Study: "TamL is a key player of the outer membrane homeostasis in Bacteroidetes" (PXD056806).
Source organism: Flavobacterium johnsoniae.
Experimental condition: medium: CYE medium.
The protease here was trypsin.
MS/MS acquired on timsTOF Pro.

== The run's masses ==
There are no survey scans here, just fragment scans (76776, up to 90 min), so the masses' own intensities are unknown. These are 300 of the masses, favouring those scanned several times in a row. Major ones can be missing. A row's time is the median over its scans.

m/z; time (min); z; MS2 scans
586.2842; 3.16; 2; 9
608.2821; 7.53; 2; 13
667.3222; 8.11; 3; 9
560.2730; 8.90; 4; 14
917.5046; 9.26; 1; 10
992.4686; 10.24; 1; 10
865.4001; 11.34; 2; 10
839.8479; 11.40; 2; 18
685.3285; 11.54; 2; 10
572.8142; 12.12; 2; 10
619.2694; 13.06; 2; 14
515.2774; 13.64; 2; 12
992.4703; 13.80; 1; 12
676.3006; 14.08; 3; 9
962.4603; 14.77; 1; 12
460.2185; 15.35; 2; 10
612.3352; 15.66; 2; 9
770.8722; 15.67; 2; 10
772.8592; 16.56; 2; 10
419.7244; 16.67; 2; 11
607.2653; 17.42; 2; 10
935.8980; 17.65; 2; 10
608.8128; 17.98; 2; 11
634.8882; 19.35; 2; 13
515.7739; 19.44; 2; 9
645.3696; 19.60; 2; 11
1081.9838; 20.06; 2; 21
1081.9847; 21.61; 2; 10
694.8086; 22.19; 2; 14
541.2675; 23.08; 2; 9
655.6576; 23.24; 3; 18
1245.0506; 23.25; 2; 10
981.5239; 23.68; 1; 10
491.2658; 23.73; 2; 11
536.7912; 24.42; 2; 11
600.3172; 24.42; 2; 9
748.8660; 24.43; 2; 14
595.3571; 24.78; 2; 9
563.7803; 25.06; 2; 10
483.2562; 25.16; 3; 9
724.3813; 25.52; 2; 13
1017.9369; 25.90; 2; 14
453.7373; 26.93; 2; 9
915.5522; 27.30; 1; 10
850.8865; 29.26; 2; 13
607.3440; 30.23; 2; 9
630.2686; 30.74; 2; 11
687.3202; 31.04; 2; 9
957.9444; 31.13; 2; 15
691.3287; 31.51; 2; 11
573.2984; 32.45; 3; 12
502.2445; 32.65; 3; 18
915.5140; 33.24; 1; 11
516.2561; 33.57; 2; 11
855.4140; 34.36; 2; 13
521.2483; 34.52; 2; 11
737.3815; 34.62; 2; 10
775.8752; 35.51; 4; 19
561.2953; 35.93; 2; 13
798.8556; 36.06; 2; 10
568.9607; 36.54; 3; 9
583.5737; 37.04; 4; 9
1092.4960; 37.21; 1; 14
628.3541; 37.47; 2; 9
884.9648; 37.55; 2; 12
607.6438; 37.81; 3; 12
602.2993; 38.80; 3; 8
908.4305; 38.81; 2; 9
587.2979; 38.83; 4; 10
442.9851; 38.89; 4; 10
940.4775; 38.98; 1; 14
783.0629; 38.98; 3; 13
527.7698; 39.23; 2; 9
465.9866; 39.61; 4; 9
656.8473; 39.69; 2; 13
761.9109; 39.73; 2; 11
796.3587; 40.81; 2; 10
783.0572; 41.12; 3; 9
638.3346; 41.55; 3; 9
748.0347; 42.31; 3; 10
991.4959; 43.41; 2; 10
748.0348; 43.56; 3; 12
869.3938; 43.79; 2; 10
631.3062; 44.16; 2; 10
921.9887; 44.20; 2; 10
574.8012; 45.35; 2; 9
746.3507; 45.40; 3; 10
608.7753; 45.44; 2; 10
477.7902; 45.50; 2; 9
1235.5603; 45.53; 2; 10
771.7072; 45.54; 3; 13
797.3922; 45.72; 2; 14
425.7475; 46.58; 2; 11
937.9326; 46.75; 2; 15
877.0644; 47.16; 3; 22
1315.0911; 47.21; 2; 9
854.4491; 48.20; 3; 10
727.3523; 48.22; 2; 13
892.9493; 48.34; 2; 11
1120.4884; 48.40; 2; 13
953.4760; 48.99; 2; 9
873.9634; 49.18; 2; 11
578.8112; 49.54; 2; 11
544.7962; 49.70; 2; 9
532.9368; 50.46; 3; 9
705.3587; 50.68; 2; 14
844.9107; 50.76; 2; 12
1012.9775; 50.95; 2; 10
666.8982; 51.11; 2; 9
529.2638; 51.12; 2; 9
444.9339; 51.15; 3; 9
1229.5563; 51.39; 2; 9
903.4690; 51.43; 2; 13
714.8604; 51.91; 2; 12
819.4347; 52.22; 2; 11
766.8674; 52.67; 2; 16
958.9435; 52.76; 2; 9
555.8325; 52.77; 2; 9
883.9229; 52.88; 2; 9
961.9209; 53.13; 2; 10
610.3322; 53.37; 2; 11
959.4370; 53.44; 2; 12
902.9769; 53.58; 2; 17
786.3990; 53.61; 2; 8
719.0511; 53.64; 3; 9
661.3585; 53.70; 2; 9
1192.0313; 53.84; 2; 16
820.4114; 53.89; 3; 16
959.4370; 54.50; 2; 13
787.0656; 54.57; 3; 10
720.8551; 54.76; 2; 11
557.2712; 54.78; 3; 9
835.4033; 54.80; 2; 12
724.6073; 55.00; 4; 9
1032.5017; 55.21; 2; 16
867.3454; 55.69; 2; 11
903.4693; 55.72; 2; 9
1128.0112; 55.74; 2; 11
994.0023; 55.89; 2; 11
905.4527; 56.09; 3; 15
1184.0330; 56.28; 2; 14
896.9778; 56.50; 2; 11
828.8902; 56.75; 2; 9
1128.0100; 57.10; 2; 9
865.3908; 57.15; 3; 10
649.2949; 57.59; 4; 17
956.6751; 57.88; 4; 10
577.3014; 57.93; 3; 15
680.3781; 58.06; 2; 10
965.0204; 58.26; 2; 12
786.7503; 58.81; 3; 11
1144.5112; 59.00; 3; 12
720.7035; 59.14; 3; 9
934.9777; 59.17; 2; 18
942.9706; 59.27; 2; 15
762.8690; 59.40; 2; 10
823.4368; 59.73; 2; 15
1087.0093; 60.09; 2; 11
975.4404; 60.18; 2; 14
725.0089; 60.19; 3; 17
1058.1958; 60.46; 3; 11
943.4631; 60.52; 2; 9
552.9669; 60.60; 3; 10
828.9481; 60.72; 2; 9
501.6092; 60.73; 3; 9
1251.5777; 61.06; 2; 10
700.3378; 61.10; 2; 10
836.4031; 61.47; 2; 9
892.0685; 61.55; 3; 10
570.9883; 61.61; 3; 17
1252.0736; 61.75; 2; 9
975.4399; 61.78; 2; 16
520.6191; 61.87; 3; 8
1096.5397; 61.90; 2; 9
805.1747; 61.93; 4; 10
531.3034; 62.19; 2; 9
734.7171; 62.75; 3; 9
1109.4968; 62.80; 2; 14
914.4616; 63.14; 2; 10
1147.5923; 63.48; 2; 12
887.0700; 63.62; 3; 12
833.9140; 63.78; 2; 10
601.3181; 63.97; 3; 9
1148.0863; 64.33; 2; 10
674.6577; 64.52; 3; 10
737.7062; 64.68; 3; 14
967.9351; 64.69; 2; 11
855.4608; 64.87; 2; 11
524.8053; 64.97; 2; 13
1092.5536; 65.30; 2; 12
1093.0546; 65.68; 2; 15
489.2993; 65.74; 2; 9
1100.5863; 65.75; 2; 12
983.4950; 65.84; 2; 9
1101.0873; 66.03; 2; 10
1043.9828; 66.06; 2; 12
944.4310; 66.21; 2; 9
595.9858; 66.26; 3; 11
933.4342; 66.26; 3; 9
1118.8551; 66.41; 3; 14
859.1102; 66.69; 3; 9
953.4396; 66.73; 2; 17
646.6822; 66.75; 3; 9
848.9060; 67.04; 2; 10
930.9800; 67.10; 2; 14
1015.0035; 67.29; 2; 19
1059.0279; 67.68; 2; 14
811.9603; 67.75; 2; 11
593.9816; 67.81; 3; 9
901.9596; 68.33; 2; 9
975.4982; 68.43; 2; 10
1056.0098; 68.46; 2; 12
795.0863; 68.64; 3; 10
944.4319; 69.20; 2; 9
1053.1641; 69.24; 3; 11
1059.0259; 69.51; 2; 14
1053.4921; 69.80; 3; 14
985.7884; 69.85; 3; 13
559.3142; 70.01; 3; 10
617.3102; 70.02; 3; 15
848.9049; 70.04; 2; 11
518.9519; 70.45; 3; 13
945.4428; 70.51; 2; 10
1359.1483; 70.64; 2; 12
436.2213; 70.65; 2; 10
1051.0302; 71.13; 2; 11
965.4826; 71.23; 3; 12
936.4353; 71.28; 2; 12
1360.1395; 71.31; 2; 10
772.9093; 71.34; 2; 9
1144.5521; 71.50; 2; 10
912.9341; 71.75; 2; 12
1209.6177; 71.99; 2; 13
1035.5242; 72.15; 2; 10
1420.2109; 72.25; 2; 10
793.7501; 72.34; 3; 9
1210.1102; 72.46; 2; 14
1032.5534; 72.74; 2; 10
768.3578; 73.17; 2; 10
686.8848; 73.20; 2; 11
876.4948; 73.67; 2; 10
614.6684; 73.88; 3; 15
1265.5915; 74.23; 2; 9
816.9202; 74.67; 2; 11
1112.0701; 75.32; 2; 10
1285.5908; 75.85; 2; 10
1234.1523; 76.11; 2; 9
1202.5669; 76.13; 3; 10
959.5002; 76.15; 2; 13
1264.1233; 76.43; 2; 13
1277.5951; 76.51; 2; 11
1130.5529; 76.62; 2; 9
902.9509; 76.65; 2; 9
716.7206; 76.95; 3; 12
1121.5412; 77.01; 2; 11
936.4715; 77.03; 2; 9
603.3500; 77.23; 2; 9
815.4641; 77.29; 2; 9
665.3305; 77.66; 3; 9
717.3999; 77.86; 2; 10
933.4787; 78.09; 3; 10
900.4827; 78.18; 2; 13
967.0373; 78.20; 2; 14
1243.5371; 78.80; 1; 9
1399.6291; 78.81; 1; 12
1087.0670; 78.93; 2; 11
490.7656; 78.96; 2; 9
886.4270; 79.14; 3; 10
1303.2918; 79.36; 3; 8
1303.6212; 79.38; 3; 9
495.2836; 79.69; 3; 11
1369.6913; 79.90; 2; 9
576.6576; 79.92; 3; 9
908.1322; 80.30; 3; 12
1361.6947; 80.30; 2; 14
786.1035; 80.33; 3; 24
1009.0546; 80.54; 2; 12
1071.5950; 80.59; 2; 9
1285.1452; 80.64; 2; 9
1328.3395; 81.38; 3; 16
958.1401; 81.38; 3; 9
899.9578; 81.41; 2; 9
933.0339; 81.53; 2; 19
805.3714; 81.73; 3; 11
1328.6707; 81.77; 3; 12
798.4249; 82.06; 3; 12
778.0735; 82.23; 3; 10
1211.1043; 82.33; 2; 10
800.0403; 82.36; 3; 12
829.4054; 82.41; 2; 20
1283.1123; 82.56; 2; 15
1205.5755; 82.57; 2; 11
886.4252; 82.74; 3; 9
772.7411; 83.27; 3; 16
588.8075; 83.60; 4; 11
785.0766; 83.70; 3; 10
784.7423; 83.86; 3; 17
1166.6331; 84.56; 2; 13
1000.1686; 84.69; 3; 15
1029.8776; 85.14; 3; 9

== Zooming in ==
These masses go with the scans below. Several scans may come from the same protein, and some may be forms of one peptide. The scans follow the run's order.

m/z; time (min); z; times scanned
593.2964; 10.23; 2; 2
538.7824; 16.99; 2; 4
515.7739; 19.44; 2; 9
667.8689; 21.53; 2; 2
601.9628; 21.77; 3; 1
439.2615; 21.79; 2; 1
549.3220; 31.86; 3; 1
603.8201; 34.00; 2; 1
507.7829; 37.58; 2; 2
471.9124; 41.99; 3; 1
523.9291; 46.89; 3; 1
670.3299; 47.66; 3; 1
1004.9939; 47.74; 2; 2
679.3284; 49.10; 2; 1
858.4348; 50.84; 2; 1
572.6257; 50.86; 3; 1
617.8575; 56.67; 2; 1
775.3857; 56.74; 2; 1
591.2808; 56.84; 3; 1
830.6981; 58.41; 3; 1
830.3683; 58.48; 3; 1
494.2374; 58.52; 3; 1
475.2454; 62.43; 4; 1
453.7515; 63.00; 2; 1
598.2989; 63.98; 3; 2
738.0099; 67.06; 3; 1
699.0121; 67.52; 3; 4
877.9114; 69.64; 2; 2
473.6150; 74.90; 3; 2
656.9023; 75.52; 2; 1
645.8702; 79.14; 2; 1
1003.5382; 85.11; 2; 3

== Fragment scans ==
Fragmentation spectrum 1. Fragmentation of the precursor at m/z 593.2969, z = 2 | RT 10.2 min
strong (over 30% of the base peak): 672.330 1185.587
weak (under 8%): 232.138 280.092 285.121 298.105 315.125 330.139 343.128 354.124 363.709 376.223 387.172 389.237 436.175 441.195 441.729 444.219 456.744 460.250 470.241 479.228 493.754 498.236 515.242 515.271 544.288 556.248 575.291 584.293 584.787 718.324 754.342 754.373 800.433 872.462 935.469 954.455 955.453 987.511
Proposed sequence: AENAKPDLDGR, probability 98%
Source protein: 3-methyl-2-oxobutanoate dehydrogenase (2-methylpropanoyl-transferring) (Fjoh_4512, A5FBA2)
Marked peaks: 232.138 = y2, 298.105 = b3-NH3, 315.125 = b3, 330.139 = y3-NH3, 441.195 = internal-PDLD, 460.250 = y4, 584.293 = precursor-H2O++, 584.787 = precursor-NH3++, 672.330 = y6, 800.433 = y7, 954.455 = b9, 955.453 = b9 isotope, 1185.587 = precursor

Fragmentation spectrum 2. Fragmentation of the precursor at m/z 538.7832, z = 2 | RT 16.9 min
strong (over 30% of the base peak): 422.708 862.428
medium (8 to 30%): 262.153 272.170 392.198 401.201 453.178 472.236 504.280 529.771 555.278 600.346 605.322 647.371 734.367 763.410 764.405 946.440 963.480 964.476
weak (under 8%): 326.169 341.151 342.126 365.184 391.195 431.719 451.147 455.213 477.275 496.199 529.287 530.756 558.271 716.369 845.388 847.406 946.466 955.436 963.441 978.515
Proposed sequence: ITQETLESR, probability 99%
Source protein: RND efflux system, outer membrane lipoprotein, NodT family (Fjoh_4130, A5FCD2)
Marked peaks: 262.153 = y2, 326.169 = b3-NH3, 391.195 = y3, 422.708 = y7-H2O++, 431.719 = y7++, 455.213 = b4-NH3, 472.236 = b4, 504.280 = y4, 529.771 = precursor-H2O++, 555.278 = b5-H2O, 605.322 = y5, 716.369 = y6-H2O, 734.367 = y6, 862.428 = y7, 946.440 = y8-NH3, 963.480 = y8

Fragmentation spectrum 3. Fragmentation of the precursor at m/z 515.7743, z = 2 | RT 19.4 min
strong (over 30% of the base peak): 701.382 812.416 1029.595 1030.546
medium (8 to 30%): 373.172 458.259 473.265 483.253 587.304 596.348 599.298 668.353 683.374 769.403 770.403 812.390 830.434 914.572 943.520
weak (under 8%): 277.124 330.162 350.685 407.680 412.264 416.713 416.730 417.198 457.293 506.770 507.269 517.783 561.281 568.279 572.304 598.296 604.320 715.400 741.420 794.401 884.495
Proposed sequence: unidentified

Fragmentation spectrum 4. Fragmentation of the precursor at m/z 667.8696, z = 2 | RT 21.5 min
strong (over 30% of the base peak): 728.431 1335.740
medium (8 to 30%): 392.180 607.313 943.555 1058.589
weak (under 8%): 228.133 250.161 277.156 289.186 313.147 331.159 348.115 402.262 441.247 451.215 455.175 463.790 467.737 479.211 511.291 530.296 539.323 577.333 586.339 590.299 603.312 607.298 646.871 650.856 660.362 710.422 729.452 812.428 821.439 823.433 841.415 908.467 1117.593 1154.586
Proposed sequence: YLDSKPQTLAAK, probability 99%
Source protein: 3-methyl-2-oxobutanoate dehydrogenase (2-methylpropanoyl-transferring) (Fjoh_4512, A5FBA2)
Marked peaks: 277.156 = b2, 289.186 = y3, 392.180 = b3, 441.247 = internal-SKPQ, 479.211 = b4, 511.291 = internal-PQTLA, 577.333 = y11-H2O++, 586.339 = y11++, 607.313 = b5, 710.422 = y7-H2O, 728.431 = y7, 943.555 = y9, 1058.589 = y10, 1117.593 = b10

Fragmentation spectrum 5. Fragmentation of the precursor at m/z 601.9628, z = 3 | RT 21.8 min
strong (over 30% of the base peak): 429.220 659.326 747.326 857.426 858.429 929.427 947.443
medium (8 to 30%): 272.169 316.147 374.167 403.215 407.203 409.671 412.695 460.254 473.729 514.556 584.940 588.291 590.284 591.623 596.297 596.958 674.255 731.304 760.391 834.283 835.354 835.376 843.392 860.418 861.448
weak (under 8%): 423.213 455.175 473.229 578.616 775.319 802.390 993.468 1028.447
Proposed sequence: QKNSSSDISPTAGQMPR, probability 99%
Source protein: 3-methyl-2-oxobutanoate dehydrogenase (2-methylpropanoyl-transferring) (Fjoh_4512, A5FBA2)
Marked peaks: 272.169 = y2, 374.167 = b7++, 403.215 = y3, 429.220 = y8++, 588.291 = y5, 659.326 = y6, 747.326 = b7, 760.391 = y7, 843.392 = b8-NH3, 857.426 = y8, 860.418 = b8, 929.427 = b9-H2O, 947.443 = b9

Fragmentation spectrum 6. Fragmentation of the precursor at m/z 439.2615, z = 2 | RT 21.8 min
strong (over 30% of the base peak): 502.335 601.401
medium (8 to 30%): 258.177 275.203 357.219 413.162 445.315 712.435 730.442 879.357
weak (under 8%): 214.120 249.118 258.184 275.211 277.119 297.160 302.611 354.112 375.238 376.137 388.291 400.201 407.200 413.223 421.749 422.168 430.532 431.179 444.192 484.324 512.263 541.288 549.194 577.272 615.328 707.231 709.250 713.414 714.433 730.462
Proposed sequence: FEVGGIKK, probability 99%
Source protein: DNA 3'-5' helicase (Fjoh_2924, A5FFS5)
Marked peaks: 214.120 = internal-VGG, 258.184 = y2-NH3, 275.211 = y2, 277.119 = b2, 357.219 = y7-NH3++, 388.291 = y3, 445.315 = y4, 502.335 = y5, 601.401 = y6, 712.435 = y7-H2O, 713.414 = y7-NH3, 730.442 = y7

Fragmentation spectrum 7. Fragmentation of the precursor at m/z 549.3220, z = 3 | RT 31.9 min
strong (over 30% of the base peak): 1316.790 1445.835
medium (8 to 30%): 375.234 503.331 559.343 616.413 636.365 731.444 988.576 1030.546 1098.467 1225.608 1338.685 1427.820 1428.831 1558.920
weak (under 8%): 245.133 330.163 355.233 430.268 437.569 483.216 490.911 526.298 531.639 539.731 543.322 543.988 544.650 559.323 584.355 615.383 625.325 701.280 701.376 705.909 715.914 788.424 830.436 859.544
Proposed sequence: SLKITQETLESRIK, probability 55%
Source protein: RND efflux system, outer membrane lipoprotein, NodT family (Fjoh_4130, A5FCD2), if the peptide is right
Marked peaks: 330.163 = internal-LES, 503.331 = y4, 543.322 = precursor-H2O+++, 1427.820 = y12-H2O, 1428.831 = y12-NH3, 1445.835 = y12, 1558.920 = y13

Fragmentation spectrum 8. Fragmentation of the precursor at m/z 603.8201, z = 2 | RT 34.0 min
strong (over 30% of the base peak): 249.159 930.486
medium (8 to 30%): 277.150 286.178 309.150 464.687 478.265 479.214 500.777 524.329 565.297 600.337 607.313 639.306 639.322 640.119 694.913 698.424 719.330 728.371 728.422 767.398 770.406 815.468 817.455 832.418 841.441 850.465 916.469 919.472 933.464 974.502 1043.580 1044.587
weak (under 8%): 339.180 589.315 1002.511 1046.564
Against scan 4, this peptide measures about 128.10 Da lighter. The peaks in common include scan 4's b2, b4 and b5. Moved by the same mass: that scan's y7 to 600.337 (y6 here), y9 to 815.468 (y8 here), y10 to 930.486 (y9 here).
Proposed sequence: YLDSKPQTLAA, probability 99%
Source protein: 3-methyl-2-oxobutanoate dehydrogenase (2-methylpropanoyl-transferring) (Fjoh_4512, A5FBA2)
Marked peaks: 249.159 = a2, 277.150 = b2, 286.178 = internal-TLA, 479.214 = b4, 600.337 = y6, 607.313 = b5, 728.422 = y7, 815.468 = y8, 832.418 = b7, 930.486 = y9, 933.464 = b8, 1043.580 = y10, 1044.587 = y10 isotope, 1046.564 = b9

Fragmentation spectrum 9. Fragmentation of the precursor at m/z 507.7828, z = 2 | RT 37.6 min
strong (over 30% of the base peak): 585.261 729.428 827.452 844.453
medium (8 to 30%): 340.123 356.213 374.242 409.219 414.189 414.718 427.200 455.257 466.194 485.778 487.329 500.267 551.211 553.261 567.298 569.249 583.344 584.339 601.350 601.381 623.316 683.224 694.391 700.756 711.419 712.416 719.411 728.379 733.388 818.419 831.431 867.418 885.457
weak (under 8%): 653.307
Proposed sequence: GLDQNLNLK, probability 99%
Source protein: RND efflux system, outer membrane lipoprotein, NodT family (Fjoh_4130, A5FCD2)
Marked peaks: 374.242 = y3, 487.329 = y4, 584.339 = y5-NH3, 623.316 = b6-H2O, 729.428 = y6, 844.453 = y7

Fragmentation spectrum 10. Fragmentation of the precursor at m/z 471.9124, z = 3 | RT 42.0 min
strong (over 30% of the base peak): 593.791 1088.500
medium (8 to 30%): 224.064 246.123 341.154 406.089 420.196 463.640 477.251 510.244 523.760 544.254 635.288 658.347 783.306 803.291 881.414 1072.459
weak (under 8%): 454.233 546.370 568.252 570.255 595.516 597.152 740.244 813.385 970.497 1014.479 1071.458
Proposed sequence: VKVFTDRDFMR, probability 90%
Source protein: DUF3857 domain-containing protein (Fjoh_1568, A5FJM6)
Marked peaks: 420.196 = y6++, 544.254 = y8++, 568.252 = y4, 593.791 = y9++

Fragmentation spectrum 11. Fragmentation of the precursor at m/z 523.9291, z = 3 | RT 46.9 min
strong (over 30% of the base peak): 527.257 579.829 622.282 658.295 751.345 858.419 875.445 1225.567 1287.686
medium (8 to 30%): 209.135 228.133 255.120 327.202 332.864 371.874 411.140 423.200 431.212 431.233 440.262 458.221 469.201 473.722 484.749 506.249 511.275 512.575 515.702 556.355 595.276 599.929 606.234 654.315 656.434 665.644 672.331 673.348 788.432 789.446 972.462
Proposed sequence: NIVEAANTVMEHNK, probability 90%
Source protein: DNA 3'-5' helicase (Fjoh_2924, A5FFS5)
Marked peaks: 228.133 = b2, 327.202 = b3, 527.257 = y4, 622.282 = y11++, 658.295 = y5, 858.419 = y7, 972.462 = y8, 1225.567 = y11-H2O

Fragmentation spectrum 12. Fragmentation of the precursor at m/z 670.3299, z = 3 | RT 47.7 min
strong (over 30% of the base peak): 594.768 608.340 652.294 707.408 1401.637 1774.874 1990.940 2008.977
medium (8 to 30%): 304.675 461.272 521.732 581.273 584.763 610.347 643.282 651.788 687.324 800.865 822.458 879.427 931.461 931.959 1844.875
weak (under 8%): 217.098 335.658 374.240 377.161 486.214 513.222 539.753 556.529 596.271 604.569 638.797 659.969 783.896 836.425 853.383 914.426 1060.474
Proposed sequence: FSSNLHSESAQNVFSVQK, probability 90%
Source protein: 3-methyl-2-oxobutanoate dehydrogenase (2-methylpropanoyl-transferring) (Fjoh_4512, A5FBA2)
Marked peaks: 217.098 = b2-H2O, 304.675 = y5++, 374.240 = y3, 461.272 = y4, 486.214 = b9-H2O++, 521.732 = b10-H2O++, 594.768 = b11++, 608.340 = y5, 643.282 = b12-NH3++, 651.788 = b12++, 707.408 = y6, 879.427 = y16-NH3++, 931.461 = y17++, 1060.474 = b10, 1401.637 = b13, 1774.874 = y16, 1844.875 = b17-H2O, 2008.977 = precursor

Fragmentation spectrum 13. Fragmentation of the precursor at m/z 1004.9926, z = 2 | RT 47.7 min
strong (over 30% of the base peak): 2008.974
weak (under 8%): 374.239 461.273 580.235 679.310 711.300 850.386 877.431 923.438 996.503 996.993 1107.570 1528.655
Proposed sequence: FSSNLHSESAQNVFSVQK, probability 60%
Source protein: 3-methyl-2-oxobutanoate dehydrogenase (2-methylpropanoyl-transferring) (Fjoh_4512, A5FBA2), if the peptide is right
Marked peaks: 374.239 = y3, 461.273 = y4, 923.438 = b17-NH3++, 1107.570 = y10, 2008.974 = precursor

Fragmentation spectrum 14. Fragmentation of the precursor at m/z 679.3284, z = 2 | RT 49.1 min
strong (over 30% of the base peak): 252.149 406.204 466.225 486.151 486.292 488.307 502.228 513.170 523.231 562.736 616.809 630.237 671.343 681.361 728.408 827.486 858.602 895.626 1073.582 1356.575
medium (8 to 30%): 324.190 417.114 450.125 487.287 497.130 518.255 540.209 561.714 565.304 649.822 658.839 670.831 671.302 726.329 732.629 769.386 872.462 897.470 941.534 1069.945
Proposed sequence: DDEGNVLEPEIK, probability 90%
Source protein: DUF3857 domain-containing protein (Fjoh_1568, A5FJM6)
Marked peaks: 486.292 = y4, 630.237 = b6, 827.486 = y7, 941.534 = y8

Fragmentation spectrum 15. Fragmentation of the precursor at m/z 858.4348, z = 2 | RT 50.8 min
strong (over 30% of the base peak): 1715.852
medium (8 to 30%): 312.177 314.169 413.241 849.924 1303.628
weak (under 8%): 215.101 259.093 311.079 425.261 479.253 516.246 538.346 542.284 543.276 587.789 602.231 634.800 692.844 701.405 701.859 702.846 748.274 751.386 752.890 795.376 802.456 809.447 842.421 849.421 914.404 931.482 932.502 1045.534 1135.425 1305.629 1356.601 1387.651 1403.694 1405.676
Proposed sequence: DVVVEENETYIIHR, probability 99%
Source protein: DUF3857 domain-containing protein (Fjoh_1568, A5FJM6)
Marked peaks: 215.101 = b2, 259.093 = internal-EE, 312.177 = y2, 314.169 = b3, 413.241 = b4, 425.261 = y3, 538.346 = y4, 542.284 = b5, 587.789 = y9++, 692.844 = y11-H2O++, 701.405 = y5, 701.859 = y11++, 751.386 = y12++, 802.456 = y6, 849.421 = precursor-H2O++, 849.924 = precursor-NH3++, 914.404 = b8, 931.482 = y7, 1045.534 = y8, 1303.628 = y10, 1387.651 = b12-NH3, 1715.852 = precursor

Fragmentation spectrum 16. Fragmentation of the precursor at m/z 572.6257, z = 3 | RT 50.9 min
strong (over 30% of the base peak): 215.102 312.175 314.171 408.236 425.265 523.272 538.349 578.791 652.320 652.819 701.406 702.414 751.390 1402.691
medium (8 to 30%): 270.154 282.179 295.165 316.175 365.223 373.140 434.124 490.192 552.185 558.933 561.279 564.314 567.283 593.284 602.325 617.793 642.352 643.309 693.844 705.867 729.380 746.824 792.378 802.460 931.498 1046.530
Same neutral mass as scan 15, in a different charge state and at about the same time. Shared peaks include scan 15's b3, y2, y3, y4, y5, y6, y7 and y12++.
Proposed sequence: DVVVEENETYIIHR, probability 99%
Source protein: DUF3857 domain-containing protein (Fjoh_1568, A5FJM6)
Marked peaks: 215.102 = b2, 312.175 = y2, 314.171 = b3, 408.236 = y3-NH3, 425.265 = y3, 523.272 = y8++, 538.349 = y4, 578.791 = y9-H2O++, 643.309 = y10-H2O++, 652.320 = y10++, 652.819 = y10++ isotope, 701.406 = y5, 751.390 = y12++, 802.460 = y6, 931.498 = y7, 1402.691 = y11

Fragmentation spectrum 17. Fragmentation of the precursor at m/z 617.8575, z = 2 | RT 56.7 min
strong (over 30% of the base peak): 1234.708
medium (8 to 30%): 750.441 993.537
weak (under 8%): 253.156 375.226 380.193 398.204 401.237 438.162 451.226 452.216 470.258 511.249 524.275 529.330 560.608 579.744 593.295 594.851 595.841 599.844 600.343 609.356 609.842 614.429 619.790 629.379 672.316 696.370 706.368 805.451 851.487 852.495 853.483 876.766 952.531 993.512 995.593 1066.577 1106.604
Proposed sequence: KLSTVISMIDK, probability 99%
Source protein: Small ribosomal subunit protein bS20 (rpsT, A5FA35)
Marked peaks: 375.226 = y3, 401.237 = internal-LSTV, 529.330 = b5, 593.295 = y5, 609.356 = precursor-NH3++, 706.368 = y6, 805.451 = y7, 993.537 = y9, 1106.604 = y10, 1234.708 = precursor

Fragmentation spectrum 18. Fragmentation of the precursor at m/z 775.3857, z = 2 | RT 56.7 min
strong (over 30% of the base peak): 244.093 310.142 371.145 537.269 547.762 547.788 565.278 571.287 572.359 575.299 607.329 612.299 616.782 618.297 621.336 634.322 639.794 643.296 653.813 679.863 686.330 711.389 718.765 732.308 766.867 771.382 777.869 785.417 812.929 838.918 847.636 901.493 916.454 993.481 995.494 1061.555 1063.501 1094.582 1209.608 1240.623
Proposed sequence: NEVNPSKFPNLYQ, probability 40%
Source protein: 3-methyl-2-oxobutanoate dehydrogenase (2-methylpropanoyl-transferring) (Fjoh_4512, A5FBA2), if the peptide is right
Marked peaks: 244.093 = b2, 310.142 = y2, 537.269 = y4, 612.299 = b11-NH3++, 634.322 = y5, 766.867 = precursor-NH3++, 916.454 = b8, 995.494 = b9-H2O, 1240.623 = b11

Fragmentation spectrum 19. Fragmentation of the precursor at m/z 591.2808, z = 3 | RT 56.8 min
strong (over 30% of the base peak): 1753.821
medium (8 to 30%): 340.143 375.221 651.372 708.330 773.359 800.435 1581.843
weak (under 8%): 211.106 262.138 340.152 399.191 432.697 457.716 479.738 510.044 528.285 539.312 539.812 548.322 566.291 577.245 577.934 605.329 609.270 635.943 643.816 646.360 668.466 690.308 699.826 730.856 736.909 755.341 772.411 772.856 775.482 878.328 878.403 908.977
Proposed sequence: QVEEGRDFC[Carbamidomethyl]YLLDK, probability 99%
Source protein: DUF3857 domain-containing protein (Fjoh_1568, A5FJM6)
Marked peaks: 211.106 = b2-NH3, 262.138 = y2, 340.152 = b3-NH3, 375.221 = y3, 479.738 = y7++, 643.816 = y10++, 651.372 = y5, 690.308 = b11-H2O++, 699.826 = y11-NH3++, 708.330 = y11++, 772.856 = y12++

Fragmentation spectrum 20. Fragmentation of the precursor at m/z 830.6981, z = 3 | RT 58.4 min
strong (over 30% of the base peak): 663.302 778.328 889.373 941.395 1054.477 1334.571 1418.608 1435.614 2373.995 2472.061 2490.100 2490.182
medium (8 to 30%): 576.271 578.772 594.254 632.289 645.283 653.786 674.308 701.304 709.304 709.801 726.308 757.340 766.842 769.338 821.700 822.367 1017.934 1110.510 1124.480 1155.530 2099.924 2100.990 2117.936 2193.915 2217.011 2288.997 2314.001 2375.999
Proposed sequence: SESDHLGYPSNFTIYDSQDSAR selected as M+1, probability 90%
Source protein: DNA 3'-5' helicase (Fjoh_2924, A5FFS5)
Marked peaks: 576.271 = y5, 594.254 = b11++, 645.283 = y6-H2O, 663.302 = y6, 709.304 = b13-H2O++, 709.801 = b13-NH3++, 726.308 = b7, 778.328 = y7, 889.373 = b8, 941.395 = y8, 1054.477 = y9, 1155.530 = y10, 1334.571 = b12, 1418.608 = b13-NH3, 1435.614 = b13

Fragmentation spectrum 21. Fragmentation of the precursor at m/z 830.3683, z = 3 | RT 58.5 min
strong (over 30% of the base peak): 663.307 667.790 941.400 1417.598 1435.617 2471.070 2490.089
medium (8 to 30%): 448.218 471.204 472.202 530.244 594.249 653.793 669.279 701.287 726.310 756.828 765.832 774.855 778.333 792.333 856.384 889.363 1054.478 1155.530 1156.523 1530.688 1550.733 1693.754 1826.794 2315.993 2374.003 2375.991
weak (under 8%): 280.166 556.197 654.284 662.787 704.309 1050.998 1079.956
Proposed sequence: SESDHLGYPSNFTIYDSQDSAR, probability 99%
Source protein: DNA 3'-5' helicase (Fjoh_2924, A5FFS5)
Marked peaks: 448.218 = y4, 471.204 = y8++, 556.197 = b5, 594.249 = b11++, 663.307 = y6, 667.790 = b12++, 669.279 = b6, 726.310 = b7, 765.832 = b14-H2O++, 774.855 = b14++, 778.333 = y7, 856.384 = b15++, 889.363 = b8, 941.400 = y8, 1054.478 = y9, 1155.530 = y10, 1417.598 = b13-H2O, 1435.617 = b13, 1530.688 = b14-H2O, 1693.754 = b15-H2O, 1826.794 = b16

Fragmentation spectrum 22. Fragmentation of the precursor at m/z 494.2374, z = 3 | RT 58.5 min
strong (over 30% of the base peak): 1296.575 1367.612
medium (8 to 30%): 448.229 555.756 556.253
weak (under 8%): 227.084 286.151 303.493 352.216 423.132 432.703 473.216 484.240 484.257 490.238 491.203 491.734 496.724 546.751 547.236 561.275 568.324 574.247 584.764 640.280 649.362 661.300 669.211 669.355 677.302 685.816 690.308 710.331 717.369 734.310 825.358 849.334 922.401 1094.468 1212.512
Proposed sequence: LAWERDFDC[Carbamidomethyl]IR, probability 99%
Source protein: 3-methyl-2-oxobutanoate dehydrogenase (2-methylpropanoyl-transferring) (Fjoh_4512, A5FBA2)
Marked peaks: 286.151 = internal-ER, 423.132 = internal-FDC[Carbamidomethyl], 448.229 = y3, 546.751 = y8-H2O++, 547.236 = y8-NH3++, 555.756 = y8++, 640.280 = y9-NH3++, 710.331 = y5, 825.358 = y6, 1296.575 = y9, 1367.612 = y10

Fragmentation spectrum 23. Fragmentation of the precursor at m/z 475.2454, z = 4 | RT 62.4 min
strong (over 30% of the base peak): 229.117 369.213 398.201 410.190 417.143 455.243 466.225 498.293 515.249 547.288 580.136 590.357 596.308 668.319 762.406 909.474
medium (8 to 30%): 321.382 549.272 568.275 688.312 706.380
Proposed sequence: YKSPIDGDIFGDIDKSK, probability 60%
Source protein: DNA 3'-5' helicase (Fjoh_2924, A5FFS5), if the peptide is right
Marked peaks: 455.243 = y8++, 590.357 = y5, 762.406 = y7, 909.474 = y8

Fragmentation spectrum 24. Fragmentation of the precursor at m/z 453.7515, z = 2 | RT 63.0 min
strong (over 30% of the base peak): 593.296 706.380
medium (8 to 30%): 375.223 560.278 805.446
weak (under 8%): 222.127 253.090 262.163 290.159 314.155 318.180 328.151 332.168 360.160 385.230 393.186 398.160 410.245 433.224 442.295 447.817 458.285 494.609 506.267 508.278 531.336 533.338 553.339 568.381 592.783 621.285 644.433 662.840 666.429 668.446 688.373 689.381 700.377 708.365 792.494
Against scan 17, the neutral mass is about 328.21 Da lighter. The peaks in common include that scan's y3, y5, y6 and y7.
Proposed sequence: TVISMIDK, probability 99%
Source protein: Small ribosomal subunit protein bS20 (rpsT, A5FA35)
Marked peaks: 360.160 = internal-MID, 375.223 = y3, 506.267 = y4, 593.296 = y5, 688.373 = y6-H2O, 706.380 = y6, 805.446 = y7

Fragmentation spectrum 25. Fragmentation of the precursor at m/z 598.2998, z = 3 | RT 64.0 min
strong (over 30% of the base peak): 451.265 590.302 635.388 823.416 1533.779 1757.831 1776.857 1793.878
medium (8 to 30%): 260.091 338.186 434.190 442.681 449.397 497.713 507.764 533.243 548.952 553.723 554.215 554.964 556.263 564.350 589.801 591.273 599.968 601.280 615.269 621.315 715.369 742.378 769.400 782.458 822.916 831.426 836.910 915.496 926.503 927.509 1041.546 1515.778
Proposed sequence: MQNQLHN[Deamidated]GSFAILYR, probability 98%
Source protein: DNA 3'-5' helicase (Fjoh_2924, A5FFS5)
Marked peaks: 338.186 = y2, 434.190 = b7++, 451.265 = y3, 497.713 = b9-NH3++, 564.350 = y4, 589.801 = y10++, 615.269 = b11++, 635.388 = y5, 782.458 = y6, 822.916 = y14-NH3++, 831.426 = y14++, 926.503 = y8, 1041.546 = y9, 1515.778 = y13-H2O, 1533.779 = y13

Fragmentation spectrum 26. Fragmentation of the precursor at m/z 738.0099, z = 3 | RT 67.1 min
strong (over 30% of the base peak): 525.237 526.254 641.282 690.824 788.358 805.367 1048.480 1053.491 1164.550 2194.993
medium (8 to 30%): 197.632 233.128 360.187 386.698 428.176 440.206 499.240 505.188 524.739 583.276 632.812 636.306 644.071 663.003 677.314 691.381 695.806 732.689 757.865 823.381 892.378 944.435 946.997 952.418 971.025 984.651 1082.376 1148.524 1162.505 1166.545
Proposed sequence: YTIQESTINNPYFDYTSR, probability 90%
Source protein: DUF3857 domain-containing protein (Fjoh_1568, A5FJM6)
Marked peaks: 360.187 = b3-H2O, 524.739 = y8++, 525.237 = y8++ isotope, 526.254 = y4, 641.282 = y5, 788.358 = y6, 805.367 = b7-H2O, 823.381 = b7, 1048.480 = y8, 1162.505 = y9, 1164.550 = b10

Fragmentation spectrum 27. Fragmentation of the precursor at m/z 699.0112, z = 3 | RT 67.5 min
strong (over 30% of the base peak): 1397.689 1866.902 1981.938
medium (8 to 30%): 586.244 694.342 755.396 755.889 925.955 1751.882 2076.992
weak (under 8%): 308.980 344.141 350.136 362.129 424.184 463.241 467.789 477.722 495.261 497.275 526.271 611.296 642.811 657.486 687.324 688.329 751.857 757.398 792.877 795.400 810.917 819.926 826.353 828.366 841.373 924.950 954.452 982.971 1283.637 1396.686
Proposed sequence: IDDNQLIESIKESDFSNK, probability 99%
Source protein: DUF3857 domain-containing protein (Fjoh_1568, A5FJM6)
Marked peaks: 344.141 = b3, 350.136 = internal-SDF, 477.722 = y8++, 495.261 = y4, 586.244 = b5, 755.396 = y13++, 795.400 = b7-NH3, 810.917 = y14-NH3++, 826.353 = y7, 924.950 = y16-H2O++, 954.452 = y8, 982.971 = y17-NH3++, 1283.637 = y11, 1396.686 = y12, 1751.882 = y15, 1866.902 = y16, 1981.938 = y17

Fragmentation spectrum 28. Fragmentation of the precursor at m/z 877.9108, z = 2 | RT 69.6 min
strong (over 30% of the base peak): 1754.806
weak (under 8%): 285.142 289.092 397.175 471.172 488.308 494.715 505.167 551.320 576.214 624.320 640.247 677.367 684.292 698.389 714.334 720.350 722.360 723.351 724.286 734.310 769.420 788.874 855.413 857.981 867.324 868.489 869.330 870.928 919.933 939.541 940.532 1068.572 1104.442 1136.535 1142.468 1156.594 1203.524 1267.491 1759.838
Proposed sequence: YFC[Carbamidomethyl]QSEAVAFYLQK selected as M+1, probability 90%
Source protein: Uroporphyrinogen-III synthase (SAMN05444388_11178, A0A1M7EYF5)
Marked peaks: 471.172 = b3, 551.320 = y4, 698.389 = y5, 722.360 = y12++, 769.420 = y6, 868.489 = y7, 869.330 = b7-NH3, 939.541 = y8, 1068.572 = y9, 1203.524 = b10

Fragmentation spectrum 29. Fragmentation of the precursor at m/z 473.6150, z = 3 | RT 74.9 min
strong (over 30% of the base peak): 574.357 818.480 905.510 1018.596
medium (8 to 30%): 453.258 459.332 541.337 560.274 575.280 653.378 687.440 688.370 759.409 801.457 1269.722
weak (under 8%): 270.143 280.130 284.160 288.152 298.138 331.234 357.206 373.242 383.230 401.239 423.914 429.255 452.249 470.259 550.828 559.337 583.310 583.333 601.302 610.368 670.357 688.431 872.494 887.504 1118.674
Proposed sequence: LSTVISMIDKLAK, probability 99%
Source protein: Small ribosomal subunit protein bS20 (rpsT, A5FA35)
Marked peaks: 284.160 = b3-H2O, 331.234 = y3, 373.242 = a4, 383.230 = b4-H2O, 401.239 = b4, 453.258 = y8++, 459.332 = y4, 550.828 = y10-NH3++, 559.337 = y10++, 574.357 = y5, 653.378 = y12++, 687.440 = y6, 801.457 = y7-NH3, 818.480 = y7, 887.504 = y8-H2O, 905.510 = y8, 1018.596 = y9

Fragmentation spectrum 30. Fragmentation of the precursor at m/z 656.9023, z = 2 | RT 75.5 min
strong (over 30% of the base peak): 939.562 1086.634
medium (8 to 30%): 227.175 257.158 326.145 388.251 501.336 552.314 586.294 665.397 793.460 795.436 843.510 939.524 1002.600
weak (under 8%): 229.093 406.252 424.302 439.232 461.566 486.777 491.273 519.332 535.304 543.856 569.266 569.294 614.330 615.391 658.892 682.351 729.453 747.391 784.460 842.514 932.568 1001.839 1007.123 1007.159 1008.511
Proposed sequence: IIFPNNLLLQK, probability 99%
Source protein: Mechanosensitive ion channel (SAMN05444388_11026, A0A1M5SJG5)
Marked peaks: 227.175 = b2, 229.093 = internal-NN, 326.145 = internal-PNN, 388.251 = y3, 439.232 = internal-PNNL, 501.336 = y4, 535.304 = y9-NH3++, 552.314 = internal-PNNLL, 665.397 = internal-PNNLLL, 682.351 = b6-NH3, 795.436 = b7-NH3, 842.514 = y7, 939.562 = y8, 1086.634 = y9

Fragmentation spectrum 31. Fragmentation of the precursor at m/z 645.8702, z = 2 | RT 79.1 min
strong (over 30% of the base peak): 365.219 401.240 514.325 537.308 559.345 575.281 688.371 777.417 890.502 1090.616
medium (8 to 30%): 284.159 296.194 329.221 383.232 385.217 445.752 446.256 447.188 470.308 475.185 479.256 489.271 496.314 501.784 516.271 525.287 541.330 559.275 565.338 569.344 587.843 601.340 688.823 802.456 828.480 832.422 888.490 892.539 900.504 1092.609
Relative to scan 29, the neutral mass is about 128.10 Da lighter. The peaks in common include scan 29's b4. Shifted by that mass: that scan's y5 to 446.256 (y4 here), y6 to 559.345 (y5 here), y8 to 777.417 (y7 here), y9 to 890.502 (y8 here).
Proposed sequence: LSTVISMIDKLA, probability 99%
Source protein: Small ribosomal subunit protein bS20 (rpsT, A5FA35)
Marked peaks: 284.159 = b3-H2O, 383.232 = b4-H2O, 401.240 = b4, 445.752 = y8++, 446.256 = y4, 447.188 = internal-SMID, 496.314 = b5-H2O, 514.325 = b5, 541.330 = y5-H2O, 559.345 = y5, 601.340 = b11++, 777.417 = y7, 890.502 = y8, 1090.616 = y10

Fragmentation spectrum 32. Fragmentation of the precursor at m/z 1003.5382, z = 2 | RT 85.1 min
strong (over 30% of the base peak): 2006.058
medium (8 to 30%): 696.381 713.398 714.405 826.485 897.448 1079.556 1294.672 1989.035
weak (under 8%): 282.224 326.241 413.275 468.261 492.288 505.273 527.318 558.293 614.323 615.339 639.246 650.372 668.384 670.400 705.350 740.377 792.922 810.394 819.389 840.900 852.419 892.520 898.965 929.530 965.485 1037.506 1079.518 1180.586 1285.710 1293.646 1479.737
Proposed sequence: VILSNWITNFIEATQEK, probability 99%
Source protein: 3-methyl-2-oxobutanoate dehydrogenase (2-methylpropanoyl-transferring) (Fjoh_4512, A5FBA2)
Marked peaks: 326.241 = b3, 413.275 = b4, 527.318 = b5, 558.293 = y5-H2O, 696.381 = b6-NH3, 705.350 = y6, 713.398 = b6, 740.377 = y12++, 826.485 = b7, 840.900 = y14++, 897.448 = y15++, 965.485 = y8, 1079.518 = y9, 1180.586 = y10, 1293.646 = y11, 1479.737 = y12, 2006.058 = precursor

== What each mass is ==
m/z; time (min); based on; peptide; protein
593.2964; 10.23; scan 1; AENAKPDLDGR; 3-methyl-2-oxobutanoate dehydrogenase (2-methylpropanoyl-transferring) (A5FBA2)
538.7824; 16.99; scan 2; ITQETLESR; RND efflux system, outer membrane lipoprotein, NodT family (A5FCD2)
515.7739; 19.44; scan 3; unknown; -
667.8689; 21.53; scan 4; YLDSKPQTLAAK; 3-methyl-2-oxobutanoate dehydrogenase (2-methylpropanoyl-transferring) (A5FBA2)
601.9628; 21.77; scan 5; QKNSSSDISPTAGQMPR; 3-methyl-2-oxobutanoate dehydrogenase (2-methylpropanoyl-transferring) (A5FBA2)
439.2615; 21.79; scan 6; FEVGGIKK; DNA 3'-5' helicase (A5FFS5)
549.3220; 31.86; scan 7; SLKITQETLESRIK (uncertain); RND efflux system, outer membrane lipoprotein, NodT family (A5FCD2), if the peptide is right
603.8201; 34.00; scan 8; YLDSKPQTLAA; 3-methyl-2-oxobutanoate dehydrogenase (2-methylpropanoyl-transferring) (A5FBA2)
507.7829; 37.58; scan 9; GLDQNLNLK; RND efflux system, outer membrane lipoprotein, NodT family (A5FCD2)
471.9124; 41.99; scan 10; VKVFTDRDFMR; DUF3857 domain-containing protein (A5FJM6)
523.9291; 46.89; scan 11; NIVEAANTVMEHNK; DNA 3'-5' helicase (A5FFS5)
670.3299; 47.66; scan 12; FSSNLHSESAQNVFSVQK; 3-methyl-2-oxobutanoate dehydrogenase (2-methylpropanoyl-transferring) (A5FBA2)
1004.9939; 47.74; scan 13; FSSNLHSESAQNVFSVQK (uncertain); 3-methyl-2-oxobutanoate dehydrogenase (2-methylpropanoyl-transferring) (A5FBA2), if the peptide is right
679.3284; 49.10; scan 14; DDEGNVLEPEIK; DUF3857 domain-containing protein (A5FJM6)
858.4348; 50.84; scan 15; DVVVEENETYIIHR; DUF3857 domain-containing protein (A5FJM6)
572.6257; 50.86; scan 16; DVVVEENETYIIHR; DUF3857 domain-containing protein (A5FJM6)
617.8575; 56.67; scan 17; KLSTVISMIDK; rpsT
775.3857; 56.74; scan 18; NEVNPSKFPNLYQ (only a guess); 3-methyl-2-oxobutanoate dehydrogenase (2-methylpropanoyl-transferring) (A5FBA2), if the peptide is right
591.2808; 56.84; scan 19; QVEEGRDFC[Carbamidomethyl]YLLDK; DUF3857 domain-containing protein (A5FJM6)
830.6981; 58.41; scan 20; SESDHLGYPSNFTIYDSQDSAR selected as M+1; DNA 3'-5' helicase (A5FFS5)
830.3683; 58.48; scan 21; SESDHLGYPSNFTIYDSQDSAR; DNA 3'-5' helicase (A5FFS5)
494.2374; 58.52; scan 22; LAWERDFDC[Carbamidomethyl]IR; 3-methyl-2-oxobutanoate dehydrogenase (2-methylpropanoyl-transferring) (A5FBA2)
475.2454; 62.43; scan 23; YKSPIDGDIFGDIDKSK (uncertain); DNA 3'-5' helicase (A5FFS5), if the peptide is right
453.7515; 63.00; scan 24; TVISMIDK; rpsT
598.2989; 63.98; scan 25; MQNQLHN[Deamidated]GSFAILYR; DNA 3'-5' helicase (A5FFS5)
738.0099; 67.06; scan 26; YTIQESTINNPYFDYTSR; DUF3857 domain-containing protein (A5FJM6)
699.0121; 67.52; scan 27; IDDNQLIESIKESDFSNK; DUF3857 domain-containing protein (A5FJM6)
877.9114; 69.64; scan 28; YFC[Carbamidomethyl]QSEAVAFYLQK selected as M+1; Uroporphyrinogen-III synthase (A0A1M7EYF5)
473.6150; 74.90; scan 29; LSTVISMIDKLAK; rpsT
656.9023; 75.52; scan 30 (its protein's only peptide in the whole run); IIFPNNLLLQK; Mechanosensitive ion channel (A0A1M5SJG5) (rests on one peptide)
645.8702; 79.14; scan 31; LSTVISMIDKLA; rpsT
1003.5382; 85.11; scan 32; VILSNWITNFIEATQEK; 3-methyl-2-oxobutanoate dehydrogenase (2-methylpropanoyl-transferring) (A5FBA2)

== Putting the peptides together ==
- Scans 1, 4, 5, 8, 12, 22 and 32: 7 peptides of 3-methyl-2-oxobutanoate dehydrogenase (2-methylpropanoyl-transferring) (Fjoh_4512, A5FBA2). These scans cover residues 134-150, 308-318, 422-456, 462-472 and 751-762 of its 804 residues. Scans 13 and 18 may belong here too.
- Scans 2 and 9: 2 peptides of RND efflux system, outer membrane lipoprotein, NodT family (Fjoh_4130, A5FCD2). These scans cover residues 71-79 and 195-203 of its 468 residues. Scan 7 may belong here too.
- Scans 6, 11, 20, 21 and 25: 4 peptides of DNA 3'-5' helicase (Fjoh_2924, A5FFS5). These scans cover residues 98-119, 293-306, 347-361 and 759-766 of its 778 residues. Scan 23 may belong here too.
- Scans 10, 14, 15, 16, 19, 26 and 27: 6 peptides of DUF3857 domain-containing protein (Fjoh_1568, A5FJM6). These scans cover residues 22-53, 85-98, 156-166, 207-218 and 590-607 of its 673 residues.
- Scans 17, 24, 29 and 31: 4 peptides of Small ribosomal subunit protein bS20 (rpsT, A5FA35). These scans cover residues 47-60 of its 83 residues.